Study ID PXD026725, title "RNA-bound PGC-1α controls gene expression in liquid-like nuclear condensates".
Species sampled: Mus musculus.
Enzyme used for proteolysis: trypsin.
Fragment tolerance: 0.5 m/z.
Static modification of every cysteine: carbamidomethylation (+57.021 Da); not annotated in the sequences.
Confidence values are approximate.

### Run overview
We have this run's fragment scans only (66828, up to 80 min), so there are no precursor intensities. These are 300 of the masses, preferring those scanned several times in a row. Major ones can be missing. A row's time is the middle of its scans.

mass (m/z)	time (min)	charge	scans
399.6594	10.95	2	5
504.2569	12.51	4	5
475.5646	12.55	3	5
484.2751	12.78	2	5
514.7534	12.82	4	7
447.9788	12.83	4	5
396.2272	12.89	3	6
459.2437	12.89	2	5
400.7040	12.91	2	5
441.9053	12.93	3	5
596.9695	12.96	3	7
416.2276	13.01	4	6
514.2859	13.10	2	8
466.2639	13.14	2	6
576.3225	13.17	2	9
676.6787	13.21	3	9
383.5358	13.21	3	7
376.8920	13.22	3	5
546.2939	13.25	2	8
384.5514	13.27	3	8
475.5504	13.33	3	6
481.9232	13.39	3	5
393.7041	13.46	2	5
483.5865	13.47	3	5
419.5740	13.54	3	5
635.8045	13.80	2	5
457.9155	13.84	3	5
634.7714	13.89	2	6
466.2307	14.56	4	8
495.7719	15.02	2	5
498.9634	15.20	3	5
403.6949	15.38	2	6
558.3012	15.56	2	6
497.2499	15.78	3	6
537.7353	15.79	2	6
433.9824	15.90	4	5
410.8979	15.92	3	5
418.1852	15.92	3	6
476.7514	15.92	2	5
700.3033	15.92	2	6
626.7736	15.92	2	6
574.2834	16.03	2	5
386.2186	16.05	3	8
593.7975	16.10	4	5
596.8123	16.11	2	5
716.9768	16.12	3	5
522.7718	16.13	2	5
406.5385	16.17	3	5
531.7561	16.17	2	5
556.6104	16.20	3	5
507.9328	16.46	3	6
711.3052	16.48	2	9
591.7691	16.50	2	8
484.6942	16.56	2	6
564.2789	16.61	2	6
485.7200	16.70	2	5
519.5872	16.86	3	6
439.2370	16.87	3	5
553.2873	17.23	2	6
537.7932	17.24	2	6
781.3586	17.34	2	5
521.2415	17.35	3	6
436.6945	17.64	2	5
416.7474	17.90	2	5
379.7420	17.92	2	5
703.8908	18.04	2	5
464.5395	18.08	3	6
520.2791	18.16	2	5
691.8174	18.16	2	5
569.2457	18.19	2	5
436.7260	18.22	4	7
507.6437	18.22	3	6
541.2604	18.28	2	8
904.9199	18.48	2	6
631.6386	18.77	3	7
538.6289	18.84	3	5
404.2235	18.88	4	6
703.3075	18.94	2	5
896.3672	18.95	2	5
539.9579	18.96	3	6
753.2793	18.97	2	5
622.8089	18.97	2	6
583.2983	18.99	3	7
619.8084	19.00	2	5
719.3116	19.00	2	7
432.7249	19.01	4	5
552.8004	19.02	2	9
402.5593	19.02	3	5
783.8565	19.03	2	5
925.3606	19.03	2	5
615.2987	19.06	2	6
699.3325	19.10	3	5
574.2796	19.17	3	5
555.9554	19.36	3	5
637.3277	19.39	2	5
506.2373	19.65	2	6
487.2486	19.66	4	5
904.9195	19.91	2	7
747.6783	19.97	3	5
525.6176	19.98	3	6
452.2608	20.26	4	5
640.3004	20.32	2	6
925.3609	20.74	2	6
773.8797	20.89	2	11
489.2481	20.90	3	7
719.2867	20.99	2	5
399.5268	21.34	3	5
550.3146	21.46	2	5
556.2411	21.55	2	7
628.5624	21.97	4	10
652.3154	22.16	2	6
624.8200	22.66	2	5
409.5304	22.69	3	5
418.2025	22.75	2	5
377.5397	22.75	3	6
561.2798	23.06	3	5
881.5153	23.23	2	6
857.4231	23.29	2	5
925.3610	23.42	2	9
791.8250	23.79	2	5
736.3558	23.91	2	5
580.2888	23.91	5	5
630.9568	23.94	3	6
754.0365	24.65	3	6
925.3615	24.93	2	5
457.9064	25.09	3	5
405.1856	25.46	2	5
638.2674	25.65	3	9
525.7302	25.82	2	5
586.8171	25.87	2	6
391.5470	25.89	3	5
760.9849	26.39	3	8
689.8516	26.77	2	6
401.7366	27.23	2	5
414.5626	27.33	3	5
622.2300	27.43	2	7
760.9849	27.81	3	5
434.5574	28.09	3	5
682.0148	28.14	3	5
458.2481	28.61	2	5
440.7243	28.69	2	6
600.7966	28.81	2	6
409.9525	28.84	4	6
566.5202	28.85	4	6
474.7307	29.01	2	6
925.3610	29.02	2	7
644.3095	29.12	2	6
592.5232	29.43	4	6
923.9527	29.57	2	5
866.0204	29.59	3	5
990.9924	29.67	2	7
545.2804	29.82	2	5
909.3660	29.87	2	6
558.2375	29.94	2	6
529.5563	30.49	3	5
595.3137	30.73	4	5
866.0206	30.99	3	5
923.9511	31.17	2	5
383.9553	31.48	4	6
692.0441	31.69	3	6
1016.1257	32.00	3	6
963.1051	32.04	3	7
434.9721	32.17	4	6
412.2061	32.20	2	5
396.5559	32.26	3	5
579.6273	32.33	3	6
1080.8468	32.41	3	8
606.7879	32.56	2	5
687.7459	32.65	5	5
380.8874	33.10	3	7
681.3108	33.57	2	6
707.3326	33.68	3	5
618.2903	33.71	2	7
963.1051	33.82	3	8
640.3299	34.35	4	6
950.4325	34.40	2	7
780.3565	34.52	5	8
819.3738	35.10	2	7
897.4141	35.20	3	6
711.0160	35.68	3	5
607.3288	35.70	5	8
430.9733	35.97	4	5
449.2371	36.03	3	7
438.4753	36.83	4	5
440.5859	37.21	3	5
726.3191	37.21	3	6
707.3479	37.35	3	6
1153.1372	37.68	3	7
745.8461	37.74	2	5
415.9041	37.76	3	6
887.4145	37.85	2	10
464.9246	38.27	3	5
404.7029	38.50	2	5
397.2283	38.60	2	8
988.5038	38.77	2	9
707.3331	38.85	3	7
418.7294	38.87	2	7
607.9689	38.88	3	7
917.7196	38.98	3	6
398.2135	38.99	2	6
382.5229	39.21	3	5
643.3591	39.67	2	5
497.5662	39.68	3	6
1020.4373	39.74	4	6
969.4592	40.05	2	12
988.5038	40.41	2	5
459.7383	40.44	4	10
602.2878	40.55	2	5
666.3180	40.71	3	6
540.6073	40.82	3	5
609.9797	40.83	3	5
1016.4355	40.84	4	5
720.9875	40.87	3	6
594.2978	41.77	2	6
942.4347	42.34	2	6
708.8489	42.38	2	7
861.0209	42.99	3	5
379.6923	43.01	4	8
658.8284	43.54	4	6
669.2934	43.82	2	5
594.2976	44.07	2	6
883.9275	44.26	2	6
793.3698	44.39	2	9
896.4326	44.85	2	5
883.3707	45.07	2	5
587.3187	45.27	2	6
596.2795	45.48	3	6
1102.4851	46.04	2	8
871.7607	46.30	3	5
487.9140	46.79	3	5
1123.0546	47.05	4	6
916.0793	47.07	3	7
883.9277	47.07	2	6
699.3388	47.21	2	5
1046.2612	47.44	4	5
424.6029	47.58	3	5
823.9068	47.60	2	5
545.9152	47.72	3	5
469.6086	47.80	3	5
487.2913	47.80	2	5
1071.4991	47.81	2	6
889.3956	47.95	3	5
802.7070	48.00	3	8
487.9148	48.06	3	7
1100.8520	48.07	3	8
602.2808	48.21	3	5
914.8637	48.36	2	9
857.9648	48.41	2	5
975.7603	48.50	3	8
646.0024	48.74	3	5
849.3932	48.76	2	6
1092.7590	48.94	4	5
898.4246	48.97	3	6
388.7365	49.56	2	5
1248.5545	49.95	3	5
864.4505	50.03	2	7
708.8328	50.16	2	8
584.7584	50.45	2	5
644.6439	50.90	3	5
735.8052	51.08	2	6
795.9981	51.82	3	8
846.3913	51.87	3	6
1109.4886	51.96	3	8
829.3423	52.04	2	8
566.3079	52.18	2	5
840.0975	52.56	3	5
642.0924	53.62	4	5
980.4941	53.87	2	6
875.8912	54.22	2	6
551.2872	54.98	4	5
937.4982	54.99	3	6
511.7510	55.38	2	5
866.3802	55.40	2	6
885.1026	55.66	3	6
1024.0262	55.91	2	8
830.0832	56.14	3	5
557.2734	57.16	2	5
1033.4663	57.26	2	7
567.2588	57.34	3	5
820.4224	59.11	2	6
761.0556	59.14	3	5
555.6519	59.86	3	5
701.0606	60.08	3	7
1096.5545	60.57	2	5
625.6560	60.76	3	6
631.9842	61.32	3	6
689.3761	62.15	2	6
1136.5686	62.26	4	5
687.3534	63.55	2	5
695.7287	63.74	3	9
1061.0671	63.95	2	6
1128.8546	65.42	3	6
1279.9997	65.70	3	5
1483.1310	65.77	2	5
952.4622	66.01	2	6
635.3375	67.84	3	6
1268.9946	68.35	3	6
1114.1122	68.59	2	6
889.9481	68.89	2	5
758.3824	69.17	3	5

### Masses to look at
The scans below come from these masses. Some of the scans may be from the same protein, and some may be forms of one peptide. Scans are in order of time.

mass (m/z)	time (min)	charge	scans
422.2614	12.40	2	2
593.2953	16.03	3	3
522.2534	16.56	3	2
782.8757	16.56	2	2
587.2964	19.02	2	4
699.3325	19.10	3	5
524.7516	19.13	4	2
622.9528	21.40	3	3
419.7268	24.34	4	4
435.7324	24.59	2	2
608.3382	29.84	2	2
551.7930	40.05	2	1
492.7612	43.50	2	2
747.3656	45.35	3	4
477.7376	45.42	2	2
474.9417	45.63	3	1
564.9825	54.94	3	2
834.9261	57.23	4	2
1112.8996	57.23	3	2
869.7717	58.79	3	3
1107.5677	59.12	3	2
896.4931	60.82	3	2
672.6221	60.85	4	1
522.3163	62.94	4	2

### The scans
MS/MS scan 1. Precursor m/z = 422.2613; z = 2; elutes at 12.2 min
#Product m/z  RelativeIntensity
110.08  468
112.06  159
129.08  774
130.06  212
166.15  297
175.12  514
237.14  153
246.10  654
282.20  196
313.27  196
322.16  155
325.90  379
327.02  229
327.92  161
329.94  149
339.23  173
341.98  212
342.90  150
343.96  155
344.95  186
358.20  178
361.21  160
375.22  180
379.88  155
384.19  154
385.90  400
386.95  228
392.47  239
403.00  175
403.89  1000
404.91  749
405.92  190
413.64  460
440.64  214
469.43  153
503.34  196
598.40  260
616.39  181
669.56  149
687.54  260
Peak labels: 175.12 is y1; 246.10 is y2; 375.22 is y3; 503.34 is y4; 616.39 is y5; 687.54 is y6; 469.43 is b4; 598.40 is b5; 358.20 is y3-NH3; 129.08 is a1; 313.27 is a3; 413.64 is prec-H2O++
Peptide: RALKEAR
Confidence in the match: confident, 99%
Other candidates: none

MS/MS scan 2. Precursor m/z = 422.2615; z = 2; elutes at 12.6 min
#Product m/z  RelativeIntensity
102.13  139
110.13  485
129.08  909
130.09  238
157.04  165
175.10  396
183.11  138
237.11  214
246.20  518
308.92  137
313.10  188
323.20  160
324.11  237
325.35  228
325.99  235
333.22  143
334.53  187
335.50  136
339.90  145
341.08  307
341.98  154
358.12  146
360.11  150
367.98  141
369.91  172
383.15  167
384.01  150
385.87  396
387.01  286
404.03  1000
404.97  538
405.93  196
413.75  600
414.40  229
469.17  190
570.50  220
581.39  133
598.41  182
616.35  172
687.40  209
The same precursor as scan 1 and at about the same time. The peaks in common include scan 1's b4, b5, y1, y2, y5 and y6.
Peak labels: 175.10 is y1; 246.20 is y2; 616.35 is y5; 308.92 is y5++; 687.40 is y6; 341.08 is b3; 469.17 is b4; 598.41 is b5; 157.04 is y1-H2O; 358.12 is y3-NH3; 323.20 is b3-H2O; 324.11 is b3-NH3; 581.39 is b5-NH3; 129.08 is a1; 313.10 is a3
Peptide: RALKEAR
Confidence in the match: confident, 99%
Other candidates: none

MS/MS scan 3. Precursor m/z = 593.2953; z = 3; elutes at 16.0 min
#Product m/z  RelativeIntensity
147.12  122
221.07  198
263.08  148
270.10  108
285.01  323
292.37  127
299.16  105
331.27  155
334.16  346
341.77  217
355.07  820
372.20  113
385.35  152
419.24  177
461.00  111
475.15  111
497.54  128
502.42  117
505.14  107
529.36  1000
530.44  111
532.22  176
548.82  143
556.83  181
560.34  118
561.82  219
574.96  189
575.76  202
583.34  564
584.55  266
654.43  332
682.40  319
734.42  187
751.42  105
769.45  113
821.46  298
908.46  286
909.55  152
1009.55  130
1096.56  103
Peak labels: 147.12 is y1; 532.22 is y5; 734.42 is y7; 821.46 is y8; 908.46 is y9; 1009.55 is y10; 505.14 is y10++; 1096.56 is y11; 548.82 is y11++; 285.01 is b3; 372.20 is b4; 583.34 is b7; 292.37 is b7++; 682.40 is b8; 341.77 is b8++; 769.45 is b9; 385.35 is b9++; 751.42 is b9-H2O; 654.43 is a8; 909.55 is y9 iso1
Peptide: GRASPGGVSTSSSDGKAEK
Confidence in the match: confident, 99%
Other candidates: none

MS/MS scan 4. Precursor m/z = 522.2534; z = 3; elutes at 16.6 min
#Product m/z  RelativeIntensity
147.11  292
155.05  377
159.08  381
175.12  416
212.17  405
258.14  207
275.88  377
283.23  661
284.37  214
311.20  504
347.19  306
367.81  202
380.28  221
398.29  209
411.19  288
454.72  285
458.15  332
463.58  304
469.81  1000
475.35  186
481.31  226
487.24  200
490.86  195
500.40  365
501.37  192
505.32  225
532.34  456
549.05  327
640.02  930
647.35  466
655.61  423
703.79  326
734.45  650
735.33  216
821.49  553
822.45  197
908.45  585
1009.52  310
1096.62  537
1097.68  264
Against scan 3, this peptide measures about 213.13 Da lighter. The peaks in common include that scan's y5, y7, y8, y9, y10, y10++, y11 and y11++. Shifted by that mass: scan 3's b4 to 159.08 (b2 here).
Peak labels: 147.11 is y1; 347.19 is y3; 475.35 is y4; 532.34 is y5; 647.35 is y6; 734.45 is y7; 367.81 is y7++; 821.49 is y8; 411.19 is y8++; 908.45 is y9; 454.72 is y9++; 1009.52 is y10; 505.32 is y10++; 1096.62 is y11; 549.05 is y11++; 655.61 is y14++; 703.79 is y15++; 469.81 is y15+++; 159.08 is b2; 258.14 is y2-H2O; 735.33 is y7 iso1; 822.45 is y8 iso1; 1097.68 is y11 iso1
Peptide: ASPGGVSTSSSDGKAEK
Confidence in the match: confident, 99%
Other candidates: none

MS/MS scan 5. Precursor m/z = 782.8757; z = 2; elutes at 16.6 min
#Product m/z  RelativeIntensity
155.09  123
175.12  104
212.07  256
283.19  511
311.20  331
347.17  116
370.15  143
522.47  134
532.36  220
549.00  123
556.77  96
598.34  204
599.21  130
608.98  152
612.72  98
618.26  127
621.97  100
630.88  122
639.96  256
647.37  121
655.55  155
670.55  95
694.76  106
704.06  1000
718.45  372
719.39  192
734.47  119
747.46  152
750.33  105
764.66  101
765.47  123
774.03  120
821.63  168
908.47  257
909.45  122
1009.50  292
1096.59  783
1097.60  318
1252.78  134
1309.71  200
Same neutral mass as scan 4, at another charge and at about the same time. Recurring here: that scan's y6, y7, y9, y10, y11, y11++, y14++ and y15++.
Peak labels: 347.17 is y3; 532.36 is y5; 647.37 is y6; 734.47 is y7; 908.47 is y9; 1009.50 is y10; 1096.59 is y11; 549.00 is y11++; 598.34 is y12++; 1252.78 is y13; 1309.71 is y14; 655.55 is y14++; 704.06 is y15++; 747.46 is y16++; 370.15 is b5; 774.03 is prec-H2O++; 909.45 is y9 iso1; 1097.60 is y11 iso1
Peptide: ASPGGVSTSSSDGKAEK
Confidence in the match: confident, 99%
Other candidates: none

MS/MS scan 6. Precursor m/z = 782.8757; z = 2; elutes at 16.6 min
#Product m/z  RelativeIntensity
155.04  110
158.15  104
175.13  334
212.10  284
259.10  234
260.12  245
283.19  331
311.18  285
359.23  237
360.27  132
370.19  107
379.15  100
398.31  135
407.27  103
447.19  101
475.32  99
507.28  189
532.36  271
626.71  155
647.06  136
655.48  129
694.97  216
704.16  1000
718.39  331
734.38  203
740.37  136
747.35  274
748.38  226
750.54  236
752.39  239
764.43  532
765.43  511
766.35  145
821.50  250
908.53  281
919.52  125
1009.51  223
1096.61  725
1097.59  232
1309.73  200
Same precursor as scan 5 and at about the same time. Recurring here: scan 5's y7, y9, y10, y11, y14, y14++, y15++ and y16++.
Peak labels: 475.32 is y4; 532.36 is y5; 734.38 is y7; 821.50 is y8; 908.53 is y9; 1009.51 is y10; 1096.61 is y11; 1309.73 is y14; 655.48 is y14++; 704.16 is y15++; 747.35 is y16++; 370.19 is b5; 694.97 is y15-H2O++; 1097.59 is y11 iso1
Peptide: ASPGGVSTSSSDGKAEK
Confidence in the match: confident, 99%
Other candidates: none

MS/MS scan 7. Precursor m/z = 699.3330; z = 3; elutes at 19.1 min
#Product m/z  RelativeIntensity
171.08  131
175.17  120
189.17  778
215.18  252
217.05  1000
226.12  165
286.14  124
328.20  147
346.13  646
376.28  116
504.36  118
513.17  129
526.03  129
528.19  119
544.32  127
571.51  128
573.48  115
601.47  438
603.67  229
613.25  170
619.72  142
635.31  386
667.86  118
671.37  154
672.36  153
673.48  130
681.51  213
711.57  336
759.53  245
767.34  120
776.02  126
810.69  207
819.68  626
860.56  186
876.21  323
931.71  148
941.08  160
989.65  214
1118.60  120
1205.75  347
Peak labels: 376.28 is y3; 504.36 is y4; 601.47 is y5; 759.53 is y7; 860.56 is y8; 989.65 is y9; 1118.60 is y10; 1205.75 is y11; 603.67 is y11++; 667.86 is y12++; 711.57 is y13++; 776.02 is y14++; 819.68 is y15++; 876.21 is y16++; 217.05 is b2; 346.13 is b3; 931.71 is y17-H2O++; 328.20 is b3-H2O; 528.19 is b5-H2O; 189.17 is a2
Peptide: SEEISESESEETSAPKKTK
Confidence in the match: confident, 99%
Other candidates: none

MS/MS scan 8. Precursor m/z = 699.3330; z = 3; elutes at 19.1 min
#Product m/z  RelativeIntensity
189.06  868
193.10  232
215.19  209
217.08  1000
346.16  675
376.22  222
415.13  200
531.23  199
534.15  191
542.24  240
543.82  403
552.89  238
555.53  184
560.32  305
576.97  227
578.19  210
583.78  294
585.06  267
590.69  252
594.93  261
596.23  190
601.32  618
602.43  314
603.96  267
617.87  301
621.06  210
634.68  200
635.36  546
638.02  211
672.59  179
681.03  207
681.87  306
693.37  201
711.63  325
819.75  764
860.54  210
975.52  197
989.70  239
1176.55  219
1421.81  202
The same precursor as scan 7 and at about the same time. The peaks in common include scan 7's b2, b3, y3, y5, y8, y9, y13++ and y15++.
Peak labels: 376.22 is y3; 601.32 is y5; 672.59 is y6; 860.54 is y8; 989.70 is y9; 1421.81 is y13; 711.63 is y13++; 819.75 is y15++; 217.08 is b2; 346.16 is b3; 975.52 is b18++; 189.06 is a2; 693.37 is prec-H2O+++; 602.43 is y5 iso1
Peptide: SEEISESESEETSAPKKTK
Confidence in the match: confident, 99%
Other candidates: none

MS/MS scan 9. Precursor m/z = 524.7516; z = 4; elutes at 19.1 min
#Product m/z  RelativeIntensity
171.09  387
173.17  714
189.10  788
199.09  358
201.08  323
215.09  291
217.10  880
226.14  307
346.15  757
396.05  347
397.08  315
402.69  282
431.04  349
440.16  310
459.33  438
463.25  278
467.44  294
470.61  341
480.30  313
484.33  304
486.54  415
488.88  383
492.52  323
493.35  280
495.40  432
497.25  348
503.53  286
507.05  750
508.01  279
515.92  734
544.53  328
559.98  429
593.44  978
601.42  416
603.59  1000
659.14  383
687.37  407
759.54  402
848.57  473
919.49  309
Same neutral mass as scan 7, in a different charge state and at about the same time. Shared peaks include scan 7's b2, b3, y5, y7 and y11++.
Peak labels: 601.42 is y5; 759.54 is y7; 495.40 is y9++; 559.98 is y10++; 603.59 is y11++; 402.69 is y11+++; 217.10 is b2; 346.15 is b3; 459.33 is b4; 199.09 is b2-H2O; 189.10 is a2
Peptide: SEEISESESEETSAPKKTK
Confidence in the match: confident, 99%
Other candidates: none

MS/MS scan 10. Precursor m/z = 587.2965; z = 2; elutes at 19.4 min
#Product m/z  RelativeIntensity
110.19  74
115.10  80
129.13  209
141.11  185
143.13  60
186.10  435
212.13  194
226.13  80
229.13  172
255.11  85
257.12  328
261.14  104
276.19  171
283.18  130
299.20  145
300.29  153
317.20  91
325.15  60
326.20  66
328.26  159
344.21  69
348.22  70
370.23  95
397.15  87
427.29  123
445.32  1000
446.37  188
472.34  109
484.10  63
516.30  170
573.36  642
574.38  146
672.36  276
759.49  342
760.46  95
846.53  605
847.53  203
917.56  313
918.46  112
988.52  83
Peak labels: 261.14 is y3; 348.22 is y4; 445.32 is y5; 516.30 is y6; 573.36 is y7; 672.36 is y8; 759.49 is y9; 846.53 is y10; 917.56 is y11; 988.52 is y12; 115.10 is b2; 186.10 is b3; 257.12 is b4; 328.26 is b5; 129.13 is y1-H2O; 427.29 is y5-H2O; 397.15 is b6-H2O; 229.13 is a4; 300.29 is a5; 446.37 is y5 iso1; 574.38 is y7 iso1; 760.46 is y9 iso1; 847.53 is y10 iso1; 918.46 is y11 iso1
Peptide: GGAAASSVGAPSGGK
Confidence in the match: confident, 99%
Other candidates: none

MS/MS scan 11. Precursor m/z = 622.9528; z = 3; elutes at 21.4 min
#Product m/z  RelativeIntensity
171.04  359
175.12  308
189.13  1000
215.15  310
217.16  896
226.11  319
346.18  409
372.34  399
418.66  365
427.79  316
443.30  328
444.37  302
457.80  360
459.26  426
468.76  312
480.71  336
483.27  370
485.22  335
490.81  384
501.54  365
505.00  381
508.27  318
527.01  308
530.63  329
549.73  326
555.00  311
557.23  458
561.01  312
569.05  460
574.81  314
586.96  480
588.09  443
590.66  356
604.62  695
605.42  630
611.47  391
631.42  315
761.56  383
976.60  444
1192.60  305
Against scan 7, this peptide measures about 229.14 Da lighter. Recurring here: that scan's b2 and b3. Moved by the same mass, divided by the ion's charge: that scan's y5 to 372.34 (y3 here), y8 to 631.42 (y6 here), y11 to 976.60 (y9 here), y16++ to 761.56 (y14++ here).
Peak labels: 372.34 is y3; 443.30 is y4; 631.42 is y6; 976.60 is y9; 1192.60 is y11; 761.56 is y14++; 508.27 is y14+++; 217.16 is b2; 346.18 is b3; 459.26 is b4; 189.13 is a2
Peptide: SEEISESESEETSAPKK
Confidence in the match: confident, 99%
Other candidates: none

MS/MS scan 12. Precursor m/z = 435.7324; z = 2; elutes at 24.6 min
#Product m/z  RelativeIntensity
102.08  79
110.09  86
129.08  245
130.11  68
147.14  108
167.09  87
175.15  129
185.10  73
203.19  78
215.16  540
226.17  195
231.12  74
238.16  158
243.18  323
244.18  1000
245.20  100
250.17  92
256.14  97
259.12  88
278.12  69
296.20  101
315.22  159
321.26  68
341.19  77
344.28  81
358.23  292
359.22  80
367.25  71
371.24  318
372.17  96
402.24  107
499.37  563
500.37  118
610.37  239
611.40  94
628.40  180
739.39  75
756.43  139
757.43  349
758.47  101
Peak labels: 147.14 is y1; 244.18 is y2; 315.22 is y3; 402.24 is y4; 499.37 is y5; 250.17 is y5++; 628.40 is y6; 757.43 is y7; 243.18 is b2; 372.17 is b3; 129.08 is y1-H2O; 226.17 is y2-H2O; 610.37 is y6-H2O; 739.39 is y7-H2O; 215.16 is a2; 344.28 is a3; 500.37 is y5 iso1; 611.40 is y6-H2O iso1; 758.47 is y7 iso1
Peptide: IEEPSAPK
Confidence in the match: confident, 99%
Other candidates: none

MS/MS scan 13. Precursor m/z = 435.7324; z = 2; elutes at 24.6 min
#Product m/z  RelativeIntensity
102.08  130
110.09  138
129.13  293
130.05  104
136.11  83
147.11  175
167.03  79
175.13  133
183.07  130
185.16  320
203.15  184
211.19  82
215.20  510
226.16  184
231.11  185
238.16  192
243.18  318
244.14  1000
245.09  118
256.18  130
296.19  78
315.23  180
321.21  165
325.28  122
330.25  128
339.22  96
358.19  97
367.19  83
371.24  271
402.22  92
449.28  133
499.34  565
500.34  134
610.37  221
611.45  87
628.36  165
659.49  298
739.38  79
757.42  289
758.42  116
The same precursor as scan 12 and at about the same time. Recurring here: scan 12's b2, y1, y2, y3, y4, y5, y6 and y7.
Peak labels: 147.11 is y1; 244.14 is y2; 315.23 is y3; 402.22 is y4; 499.34 is y5; 628.36 is y6; 757.42 is y7; 243.18 is b2; 129.13 is y1-H2O; 610.37 is y6-H2O; 739.38 is y7-H2O; 215.20 is a2; 226.16 is y2-H2O or b2-NH3; 500.34 is y5 iso1; 611.45 is y6-H2O iso1; 758.42 is y7 iso1
Peptide: IEEPSAPK
Confidence in the match: confident, 99%
Other candidates: none

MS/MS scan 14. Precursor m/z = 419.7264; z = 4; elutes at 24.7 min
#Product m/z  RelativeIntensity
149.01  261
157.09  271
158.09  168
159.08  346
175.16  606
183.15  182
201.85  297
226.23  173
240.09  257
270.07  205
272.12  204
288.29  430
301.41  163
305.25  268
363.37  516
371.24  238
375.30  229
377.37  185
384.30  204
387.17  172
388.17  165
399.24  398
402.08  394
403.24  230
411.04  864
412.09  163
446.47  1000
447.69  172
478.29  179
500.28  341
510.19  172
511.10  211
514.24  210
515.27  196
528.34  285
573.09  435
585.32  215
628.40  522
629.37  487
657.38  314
Peak labels: 175.16 is y1; 288.29 is y2; 403.24 is y3; 500.28 is y4; 159.08 is b2; 371.24 is b4; 157.09 is y1-H2O; 628.40 is b13-H2O++
Peptide: ASVIMAFIGQSAPDIR
Confidence in the match: confident, 99%
Other candidates: none

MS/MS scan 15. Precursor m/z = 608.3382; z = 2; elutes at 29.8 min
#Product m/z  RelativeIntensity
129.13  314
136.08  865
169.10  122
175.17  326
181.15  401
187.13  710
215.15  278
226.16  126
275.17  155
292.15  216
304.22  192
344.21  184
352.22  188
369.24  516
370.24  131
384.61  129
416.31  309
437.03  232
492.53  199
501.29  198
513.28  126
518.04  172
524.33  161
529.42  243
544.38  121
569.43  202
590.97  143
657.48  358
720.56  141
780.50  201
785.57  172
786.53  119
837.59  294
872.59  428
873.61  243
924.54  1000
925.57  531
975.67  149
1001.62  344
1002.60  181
Peak labels: 175.17 is y1; 416.31 is y3; 529.42 is y4; 657.48 is y5; 785.57 is y6; 872.59 is y7; 437.03 is y7++; 1001.62 is y8; 501.29 is y8++; 215.15 is b2; 344.21 is b3; 187.13 is a2; 873.61 is y7 iso1; 1002.60 is y8 iso1
Peptide: DVESQKILQR
Confidence in the match: confident, 99%
Other candidates: none

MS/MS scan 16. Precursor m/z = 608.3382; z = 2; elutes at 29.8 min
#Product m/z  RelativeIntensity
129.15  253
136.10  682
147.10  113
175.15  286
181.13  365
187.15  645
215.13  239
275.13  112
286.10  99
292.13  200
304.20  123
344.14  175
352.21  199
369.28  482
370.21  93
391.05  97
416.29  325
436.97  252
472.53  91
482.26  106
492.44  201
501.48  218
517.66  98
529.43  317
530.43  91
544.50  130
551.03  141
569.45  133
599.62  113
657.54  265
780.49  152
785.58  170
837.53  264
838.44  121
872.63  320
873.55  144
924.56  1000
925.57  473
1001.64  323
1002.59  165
Same precursor as scan 15 and at about the same time. Recurring here: that scan's y3, y4, y5, y6, y7, y7++, y8 and y8++.
Peak labels: 175.15 is y1; 416.29 is y3; 529.43 is y4; 657.54 is y5; 785.58 is y6; 872.63 is y7; 436.97 is y7++; 1001.64 is y8; 501.48 is y8++; 551.03 is y9++; 215.13 is b2; 344.14 is b3; 187.15 is a2; 599.62 is prec-H2O++; 530.43 is y4 iso1; 873.55 is y7 iso1; 1002.59 is y8 iso1
Peptide: DVESQKILQR
Confidence in the match: confident, 99%
Other candidates: none

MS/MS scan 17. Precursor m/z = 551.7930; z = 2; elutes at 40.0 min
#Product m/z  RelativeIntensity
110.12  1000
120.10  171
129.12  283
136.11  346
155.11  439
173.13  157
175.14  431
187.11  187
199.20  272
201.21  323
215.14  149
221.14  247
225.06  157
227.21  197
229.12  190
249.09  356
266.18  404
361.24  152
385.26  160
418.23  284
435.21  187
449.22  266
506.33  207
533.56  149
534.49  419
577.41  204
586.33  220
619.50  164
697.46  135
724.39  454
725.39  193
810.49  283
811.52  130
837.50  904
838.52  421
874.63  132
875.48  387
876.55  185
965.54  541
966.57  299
Peak labels: 175.14 is y1; 435.21 is y3; 506.33 is y4; 577.41 is y5; 724.39 is y6; 837.50 is y7; 965.54 is y8; 266.18 is b2; 418.23 is y3-NH3; 249.09 is b2-NH3; 361.24 is b3-H2O; 120.10 is immonium F; 136.11 is immonium Y; 725.39 is y6 iso1; 838.52 is y7 iso1; 966.57 is y8 iso1
Peptide: HQLFAAPYR
Confidence in the match: confident, 99%
Other candidates: none

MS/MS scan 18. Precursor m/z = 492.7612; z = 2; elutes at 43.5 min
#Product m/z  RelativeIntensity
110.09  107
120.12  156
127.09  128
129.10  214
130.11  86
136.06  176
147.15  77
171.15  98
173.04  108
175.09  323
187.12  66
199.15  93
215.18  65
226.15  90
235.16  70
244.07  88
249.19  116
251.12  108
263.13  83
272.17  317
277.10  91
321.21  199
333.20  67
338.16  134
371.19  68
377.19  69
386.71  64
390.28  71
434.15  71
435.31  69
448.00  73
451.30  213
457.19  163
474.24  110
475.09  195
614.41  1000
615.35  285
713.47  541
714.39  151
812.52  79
Peak labels: 175.09 is y1; 338.16 is y2; 451.30 is y3; 614.41 is y4; 713.47 is y5; 812.52 is y6; 173.04 is b2; 272.17 is b3; 371.19 is b4; 321.21 is y2-NH3; 244.07 is a3; 136.06 is immonium Y; 615.35 is y4 iso1; 714.39 is y5 iso1
Peptide: GDVVYIYR
Confidence in the match: confident, 99%
Other candidates: none

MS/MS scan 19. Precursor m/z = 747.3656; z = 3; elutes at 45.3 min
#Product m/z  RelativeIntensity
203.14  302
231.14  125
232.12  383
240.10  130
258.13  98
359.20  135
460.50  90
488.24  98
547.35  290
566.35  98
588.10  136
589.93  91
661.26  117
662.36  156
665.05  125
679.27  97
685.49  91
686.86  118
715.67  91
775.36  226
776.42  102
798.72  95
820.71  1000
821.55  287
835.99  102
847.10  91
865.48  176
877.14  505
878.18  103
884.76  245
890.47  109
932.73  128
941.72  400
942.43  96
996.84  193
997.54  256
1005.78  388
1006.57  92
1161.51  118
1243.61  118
Peak labels: 232.12 is y2; 547.35 is y5; 662.36 is y6; 775.36 is y7; 890.47 is y8; 1161.51 is y11; 820.71 is y15++; 877.14 is y16++; 941.72 is y17++; 1005.78 is y18++; 231.14 is b2; 359.20 is b3; 488.24 is b4; 932.73 is y17-H2O++; 203.14 is a2; 776.42 is y7 iso1
Peptide: TEQELPRPQSPSDLDSLDGR
Confidence in the match: confident, 99%
Other candidates: none

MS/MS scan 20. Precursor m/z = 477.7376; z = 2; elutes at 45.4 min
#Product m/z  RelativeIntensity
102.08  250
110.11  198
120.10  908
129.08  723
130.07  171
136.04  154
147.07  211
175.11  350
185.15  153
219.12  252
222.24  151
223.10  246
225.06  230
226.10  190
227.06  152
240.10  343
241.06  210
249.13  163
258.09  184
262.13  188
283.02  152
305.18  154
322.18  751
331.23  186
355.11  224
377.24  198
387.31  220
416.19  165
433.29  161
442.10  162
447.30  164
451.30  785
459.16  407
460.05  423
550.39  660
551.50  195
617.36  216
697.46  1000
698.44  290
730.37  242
Peak labels: 175.11 is y1; 322.18 is y2; 451.30 is y3; 550.39 is y4; 697.46 is y5; 258.09 is b2; 305.18 is y2-NH3; 433.29 is y3-H2O; 240.10 is b2-H2O; 387.31 is b3-H2O; 102.08 is a1; 377.24 is a3; 120.10 is immonium F; 551.50 is y4 iso1; 698.44 is y5 iso1
Peptide: EQFVEFR
Confidence in the match: probable, 90%
Other candidates: none

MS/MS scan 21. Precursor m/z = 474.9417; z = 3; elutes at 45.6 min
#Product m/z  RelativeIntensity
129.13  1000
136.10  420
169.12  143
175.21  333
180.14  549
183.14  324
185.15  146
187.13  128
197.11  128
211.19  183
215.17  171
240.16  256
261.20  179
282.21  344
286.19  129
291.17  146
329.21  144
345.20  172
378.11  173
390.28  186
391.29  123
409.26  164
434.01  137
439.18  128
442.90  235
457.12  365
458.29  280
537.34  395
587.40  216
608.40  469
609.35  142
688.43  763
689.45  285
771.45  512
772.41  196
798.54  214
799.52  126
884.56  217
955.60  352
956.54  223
Peak labels: 175.21 is y1; 390.28 is y3; 537.34 is y4; 608.40 is y5; 771.45 is y6; 884.56 is y7; 442.90 is y7++; 955.60 is y8; 286.19 is y2-NH3; 240.16 is b2-H2O; 136.10 is immonium Y; 609.35 is y5 iso1; 772.41 is y6 iso1; 956.54 is y8 iso1
Peptide: EKPLALYAFSKR
Confidence in the match: confident, 99%
Other candidates: none

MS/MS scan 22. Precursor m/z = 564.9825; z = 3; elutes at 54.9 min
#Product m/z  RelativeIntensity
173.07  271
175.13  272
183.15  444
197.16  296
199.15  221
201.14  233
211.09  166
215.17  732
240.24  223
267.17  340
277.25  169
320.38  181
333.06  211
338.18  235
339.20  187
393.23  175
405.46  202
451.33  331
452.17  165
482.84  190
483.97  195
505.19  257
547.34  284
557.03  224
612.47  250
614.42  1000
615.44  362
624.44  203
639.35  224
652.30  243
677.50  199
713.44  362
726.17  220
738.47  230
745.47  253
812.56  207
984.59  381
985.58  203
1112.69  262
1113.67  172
Against scan 18, this peptide measures about 708.42 Da heavier. Recurring here: scan 18's y1, y2, y3, y4, y5 and y6.
Peak labels: 175.13 is y1; 338.18 is y2; 451.33 is y3; 614.42 is y4; 713.44 is y5; 812.56 is y6; 984.59 is y8; 1112.69 is y9; 557.03 is y9++; 677.50 is y11++; 726.17 is y12++; 483.97 is y8-H2O++; 215.17 is a2; 615.44 is y4 iso1; 985.58 is y8 iso1; 1113.67 is y9 iso1
Peptide: ELPLQKGDVVYIYR
Confidence in the match: confident, 99%
Other candidates: none

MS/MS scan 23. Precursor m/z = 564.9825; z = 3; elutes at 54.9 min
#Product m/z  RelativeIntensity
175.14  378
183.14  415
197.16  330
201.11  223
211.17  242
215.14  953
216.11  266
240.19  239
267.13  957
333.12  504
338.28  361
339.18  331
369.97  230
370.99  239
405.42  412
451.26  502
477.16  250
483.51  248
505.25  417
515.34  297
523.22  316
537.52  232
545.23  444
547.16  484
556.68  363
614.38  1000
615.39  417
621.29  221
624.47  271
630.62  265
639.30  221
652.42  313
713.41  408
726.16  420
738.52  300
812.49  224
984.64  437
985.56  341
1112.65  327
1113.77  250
The same precursor as scan 22 and at about the same time. Shared peaks include scan 22's y3, y4, y5, y6, y8, y9, y9++ and y12++.
Peak labels: 175.14 is y1; 338.28 is y2; 451.26 is y3; 614.38 is y4; 713.41 is y5; 812.49 is y6; 984.64 is y8; 1112.65 is y9; 556.68 is y9++; 621.29 is y10++; 726.16 is y12++; 215.14 is a2; 738.52 is a7; 615.39 is y4 iso1; 985.56 is y8 iso1; 1113.77 is y9 iso1
Peptide: ELPLQKGDVVYIYR
Confidence in the match: confident, 99%
Other candidates: none

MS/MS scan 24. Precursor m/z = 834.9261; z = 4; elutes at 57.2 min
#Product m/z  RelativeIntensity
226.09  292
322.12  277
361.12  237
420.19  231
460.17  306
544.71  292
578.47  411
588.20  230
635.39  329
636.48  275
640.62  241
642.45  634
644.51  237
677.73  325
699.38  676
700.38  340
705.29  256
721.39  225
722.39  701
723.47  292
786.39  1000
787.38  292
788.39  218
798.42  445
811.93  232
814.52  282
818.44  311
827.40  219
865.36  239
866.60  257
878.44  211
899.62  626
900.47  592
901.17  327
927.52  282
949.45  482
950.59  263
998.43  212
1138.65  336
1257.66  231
Peak labels: 642.45 is y6; 322.12 is y6++; 699.38 is y7; 786.39 is y8; 899.62 is y9; 998.43 is y10; 721.39 is y16++; 865.36 is b9; 818.44 is b16++; 226.09 is y2-H2O; 640.62 is b6 or b13-H2O++; 700.38 is y7 iso1; 787.38 is y8 iso1
Peptide: LFQGPPPGAPPTHPQLYPGNASGGVLSGPPM[Oxidation]GPK
Confidence in the match: probable, 90%
Other candidates: none

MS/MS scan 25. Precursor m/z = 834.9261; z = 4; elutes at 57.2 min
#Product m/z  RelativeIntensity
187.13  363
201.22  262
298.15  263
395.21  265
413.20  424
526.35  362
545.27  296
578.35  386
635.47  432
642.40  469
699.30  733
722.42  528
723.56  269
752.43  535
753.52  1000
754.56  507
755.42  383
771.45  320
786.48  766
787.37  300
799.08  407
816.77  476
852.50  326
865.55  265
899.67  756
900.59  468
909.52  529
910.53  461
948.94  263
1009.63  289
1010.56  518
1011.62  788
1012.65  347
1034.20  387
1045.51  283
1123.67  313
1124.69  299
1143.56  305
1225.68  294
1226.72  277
Same precursor as scan 24 and at about the same time. The peaks in common include that scan's b9, y6, y7, y8 and y9.
Peak labels: 545.27 is y5; 642.40 is y6; 699.30 is y7; 786.48 is y8; 899.67 is y9; 865.55 is b9; 948.94 is b18++; 1034.20 is b20++; 787.37 is y8 iso1; 900.59 is y9 iso1
Peptide: LFQGPPPGAPPTHPQLYPGNASGGVLSGPPM[Oxidation]GPK
Confidence in the match: possible, 60%
Other candidates: none

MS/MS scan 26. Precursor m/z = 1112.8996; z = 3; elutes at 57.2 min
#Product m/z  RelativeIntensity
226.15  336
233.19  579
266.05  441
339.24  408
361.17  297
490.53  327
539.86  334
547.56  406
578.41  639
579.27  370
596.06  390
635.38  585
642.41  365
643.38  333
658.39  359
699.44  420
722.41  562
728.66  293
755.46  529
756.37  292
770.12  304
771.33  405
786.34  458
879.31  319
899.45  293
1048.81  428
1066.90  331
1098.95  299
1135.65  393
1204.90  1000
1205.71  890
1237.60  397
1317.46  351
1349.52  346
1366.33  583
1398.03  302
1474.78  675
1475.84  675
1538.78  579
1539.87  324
The same neutral mass as scan 24, in a different charge state and at about the same time. Shared peaks include scan 24's y6, y7, y8 and y9.
Peak labels: 642.41 is y6; 699.44 is y7; 786.34 is y8; 899.45 is y9; 770.12 is y17++; 1349.52 is y28++; 1398.03 is y29++; 1474.78 is y31++; 226.15 is y2-H2O; 233.19 is a2; 361.17 is a3; 1538.78 is y17 or y32++
Peptide: LFQGPPPGAPPTHPQLYPGNASGGVLSGPPM[Oxidation]GPK
Confidence in the match: probable, 90%
Other candidates: none

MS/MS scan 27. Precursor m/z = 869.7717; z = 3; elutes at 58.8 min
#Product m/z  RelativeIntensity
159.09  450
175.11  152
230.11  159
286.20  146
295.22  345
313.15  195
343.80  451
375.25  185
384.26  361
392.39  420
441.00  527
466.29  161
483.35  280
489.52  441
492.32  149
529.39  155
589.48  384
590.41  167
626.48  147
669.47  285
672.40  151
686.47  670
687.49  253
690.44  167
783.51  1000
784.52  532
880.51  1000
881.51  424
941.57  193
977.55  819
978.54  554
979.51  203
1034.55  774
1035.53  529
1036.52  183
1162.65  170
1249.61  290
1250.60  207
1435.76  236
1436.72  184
Peak labels: 175.11 is y1; 492.32 is y4; 589.48 is y5; 295.22 is y5++; 686.47 is y6; 343.80 is y6++; 783.51 is y7; 392.39 is y7++; 880.51 is y8; 441.00 is y8++; 977.55 is y9; 489.52 is y9++; 1034.55 is y10; 1162.65 is y11; 1249.61 is y12; 1435.76 is y13; 690.44 is b6; 669.47 is y6-NH3; 375.25 is b3-H2O; 672.40 is b6-H2O; 159.09 is immonium W; 590.41 is y5 iso1; 687.49 is y6 iso1; 784.52 is y7 iso1; 881.51 is y8 iso1; 978.54 is y9 iso1; 1035.53 is y10 iso1; 1250.60 is y12 iso1; 1436.72 is y13 iso1
Peptide: YTQPSLPSQAVWSQGPPPPPPYGR
Confidence in the match: confident, 99%
Other candidates: none

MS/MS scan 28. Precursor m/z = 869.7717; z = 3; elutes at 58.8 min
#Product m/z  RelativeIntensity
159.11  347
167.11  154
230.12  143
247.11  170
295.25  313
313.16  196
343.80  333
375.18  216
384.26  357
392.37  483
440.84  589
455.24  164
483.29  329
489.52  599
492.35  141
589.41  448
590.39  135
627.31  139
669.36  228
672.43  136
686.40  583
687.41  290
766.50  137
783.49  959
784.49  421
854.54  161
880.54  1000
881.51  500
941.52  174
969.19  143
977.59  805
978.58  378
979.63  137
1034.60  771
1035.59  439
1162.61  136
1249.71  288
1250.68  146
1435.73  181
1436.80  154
Same precursor as scan 27 and at about the same time. Shared peaks include that scan's y8, y8++, y9, y9++, y10, y11, y12 and y13.
Peak labels: 492.35 is y4; 589.41 is y5; 295.25 is y5++; 686.40 is y6; 343.80 is y6++; 783.49 is y7; 392.37 is y7++; 880.54 is y8; 440.84 is y8++; 977.59 is y9; 489.52 is y9++; 1034.60 is y10; 1162.61 is y11; 1249.71 is y12; 1435.73 is y13; 669.36 is y6-NH3; 766.50 is y7-NH3; 375.18 is b3-H2O; 672.43 is b6-H2O; 247.11 is b2-H2O or y4++; 159.11 is immonium W; 590.39 is y5 iso1; 687.41 is y6 iso1; 784.49 is y7 iso1; 881.51 is y8 iso1; 978.58 is y9 iso1; 1035.59 is y10 iso1; 1250.68 is y12 iso1; 1436.80 is y13 iso1
Peptide: YTQPSLPSQAVWSQGPPPPPPYGR
Confidence in the match: probable, 90%
Other candidates: none

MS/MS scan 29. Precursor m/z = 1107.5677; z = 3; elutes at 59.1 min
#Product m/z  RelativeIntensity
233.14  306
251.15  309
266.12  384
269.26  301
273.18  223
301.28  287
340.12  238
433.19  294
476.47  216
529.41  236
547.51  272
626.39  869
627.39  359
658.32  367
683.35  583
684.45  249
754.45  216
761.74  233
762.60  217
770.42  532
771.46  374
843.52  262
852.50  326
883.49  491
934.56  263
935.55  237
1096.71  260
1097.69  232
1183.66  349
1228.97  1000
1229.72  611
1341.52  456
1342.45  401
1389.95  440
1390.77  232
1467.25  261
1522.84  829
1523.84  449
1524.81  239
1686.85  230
Relative to scan 24, this peptide measures about 15.99 Da lighter. Moved by the same mass: scan 24's y6 to 626.39, y7 to 683.35, y8 to 770.42, y9 to 883.49.
Peak labels: 301.28 is y3; 529.41 is y5; 626.39 is y6; 683.35 is y7; 770.42 is y8; 883.49 is y9; 1096.71 is y12; 1183.66 is y13; 843.52 is y18++; 1228.97 is y25++; 1341.52 is y28++; 1389.95 is y29++; 233.14 is a2; 934.56 is a10; 433.19 is b9++ or y9-H2O++; 761.74 is y17++ or b15++; 1522.84 is y17 or b15; 627.39 is y6 iso1; 684.45 is y7 iso1
Peptide: LFQGPPPGAPPTHPQLYPGNASGGVLSGPPMGPK
Confidence in the match: probable, 90%
Other candidates: none

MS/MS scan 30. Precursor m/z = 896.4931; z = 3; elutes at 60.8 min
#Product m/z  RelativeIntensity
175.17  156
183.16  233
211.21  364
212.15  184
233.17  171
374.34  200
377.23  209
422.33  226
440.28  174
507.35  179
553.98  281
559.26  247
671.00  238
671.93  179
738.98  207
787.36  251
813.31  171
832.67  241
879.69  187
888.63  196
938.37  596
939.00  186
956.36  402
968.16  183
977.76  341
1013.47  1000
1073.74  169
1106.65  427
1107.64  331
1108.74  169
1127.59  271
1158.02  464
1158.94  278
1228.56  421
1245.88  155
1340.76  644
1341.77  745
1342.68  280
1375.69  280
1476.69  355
Peak labels: 175.17 is y1; 1106.65 is y9; 553.98 is y9++; 1340.76 is y11; 671.00 is y11++; 832.67 is y14++; 938.37 is y16++; 1073.74 is y19++; 1158.02 is y21++; 211.21 is b2; 374.34 is b3; 813.31 is b8; 956.36 is b18-H2O++; 183.16 is a2; 1107.64 is y9 iso1
Peptide: IPYPAGTLPNPLLPHPLHENEVLR
Confidence in the match: probable, 90%
Other candidates: none

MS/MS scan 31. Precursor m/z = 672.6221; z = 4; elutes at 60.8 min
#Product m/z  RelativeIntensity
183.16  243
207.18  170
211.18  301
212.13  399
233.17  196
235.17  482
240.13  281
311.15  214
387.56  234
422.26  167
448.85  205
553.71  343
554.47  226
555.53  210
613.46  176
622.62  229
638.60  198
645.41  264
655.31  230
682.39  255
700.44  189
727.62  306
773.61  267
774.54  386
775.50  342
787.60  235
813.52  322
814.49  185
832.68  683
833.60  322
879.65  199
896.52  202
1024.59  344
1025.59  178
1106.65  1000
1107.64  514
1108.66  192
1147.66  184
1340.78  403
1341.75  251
Same neutral mass as scan 30, at another charge and at about the same time. Shared peaks include that scan's b2, b8, y9, y11 and y14++.
Peak labels: 896.52 is y7; 448.85 is y7++; 1106.65 is y9; 622.62 is y10++; 1340.78 is y11; 727.62 is y12++; 832.68 is y14++; 211.18 is b2; 700.44 is b7; 813.52 is b8; 1024.59 is b10; 682.39 is b7-H2O; 183.16 is a2; 613.46 is y5-NH3 or y10-H2O++; 814.49 is b8 iso1; 1025.59 is b10 iso1; 1107.64 is y9 iso1; 1341.75 is y11 iso1
Peptide: IPYPAGTLPNPLLPHPLHENEVLR
Confidence in the match: probable, 90%
Other candidates: none

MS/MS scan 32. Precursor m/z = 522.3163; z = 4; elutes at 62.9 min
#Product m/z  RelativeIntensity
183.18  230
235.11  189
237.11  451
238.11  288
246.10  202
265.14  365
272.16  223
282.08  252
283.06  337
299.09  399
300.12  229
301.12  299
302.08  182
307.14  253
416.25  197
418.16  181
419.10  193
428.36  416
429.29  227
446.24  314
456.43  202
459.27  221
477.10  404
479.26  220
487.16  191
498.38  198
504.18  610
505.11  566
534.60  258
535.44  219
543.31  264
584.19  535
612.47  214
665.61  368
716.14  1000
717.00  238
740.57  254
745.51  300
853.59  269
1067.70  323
Peak labels: 246.10 is y2; 456.43 is y4; 612.47 is y5; 740.57 is y6; 853.59 is y7; 477.10 is y8++; 1067.70 is y9; 534.60 is y9++; 584.19 is y10++; 665.61 is y11++; 716.14 is y12++; 299.09 is b3; 446.24 is b4; 543.31 is b5; 272.16 is b5++; 282.08 is b3-NH3
Peptide: QGIFPITYVDVLKRPLVK
Confidence in the match: confident, 99%
Other candidates: none

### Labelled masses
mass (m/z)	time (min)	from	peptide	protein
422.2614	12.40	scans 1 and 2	RALKEAR	Ndufb7
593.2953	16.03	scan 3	GRASPGGVSTSSSDGKAEK	Atn1
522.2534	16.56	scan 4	ASPGGVSTSSSDGKAEK	Atn1
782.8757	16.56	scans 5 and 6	ASPGGVSTSSSDGKAEK	Atn1
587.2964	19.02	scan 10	GGAAASSVGAPSGGK	Atn1
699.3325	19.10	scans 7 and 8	SEEISESESEETSAPKKTK	Atn1
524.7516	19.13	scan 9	SEEISESESEETSAPKKTK	Atn1
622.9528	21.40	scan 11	SEEISESESEETSAPKK	Atn1
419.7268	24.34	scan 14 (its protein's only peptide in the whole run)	ASVIMAFIGQSAPDIR	LOC72520 protein (Q811J2) (rests on one peptide)
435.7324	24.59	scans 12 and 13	IEEPSAPK	Atn1
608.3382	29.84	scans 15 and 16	DVESQKILQR	Lsm12
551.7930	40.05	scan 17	HQLFAAPYR	Atn1
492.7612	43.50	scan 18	GDVVYIYR	Sorbs1
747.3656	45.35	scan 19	TEQELPRPQSPSDLDSLDGR	Atn1
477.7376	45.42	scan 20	EQFVEFR	Calu
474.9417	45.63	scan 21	EKPLALYAFSKR	Aldh3b1
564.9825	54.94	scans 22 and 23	ELPLQKGDVVYIYR	Sorbs1
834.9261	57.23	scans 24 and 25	LFQGPPPGAPPTHPQLYPGNASGGVLSGPPM[Oxidation]GPK	Atn1
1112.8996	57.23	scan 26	LFQGPPPGAPPTHPQLYPGNASGGVLSGPPM[Oxidation]GPK	Atn1
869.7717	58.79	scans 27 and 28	YTQPSLPSQAVWSQGPPPPPPYGR	Atn1
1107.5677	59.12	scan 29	LFQGPPPGAPPTHPQLYPGNASGGVLSGPPMGPK	Atn1
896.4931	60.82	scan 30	IPYPAGTLPNPLLPHPLHENEVLR	Atn1
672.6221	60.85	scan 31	IPYPAGTLPNPLLPHPLHENEVLR	Atn1
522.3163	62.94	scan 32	QGIFPITYVDVLKRPLVK	Sorbs1

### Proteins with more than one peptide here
- Scans 3, 4, 5, 6, 7, 8, 9, 10, 11, 12, 13, 17, 19, 24, 26, 27, 28, 29, 30 and 31: 11 peptides of Atrophin-1 (Atn1, O35126). These scans cover residues 31-49, 59-66, 73-111, 205-253, 426-449 and 1077-1109 of its 1175 residues. Scan 25 may belong here too.
- Scans 18, 22, 23 and 32: 3 peptides of Sorbin and SH3 domain-containing protein 1 (Sorbs1, Q62417). These scans cover residues 1067-1080 and 1171-1188 of its 1290 residues.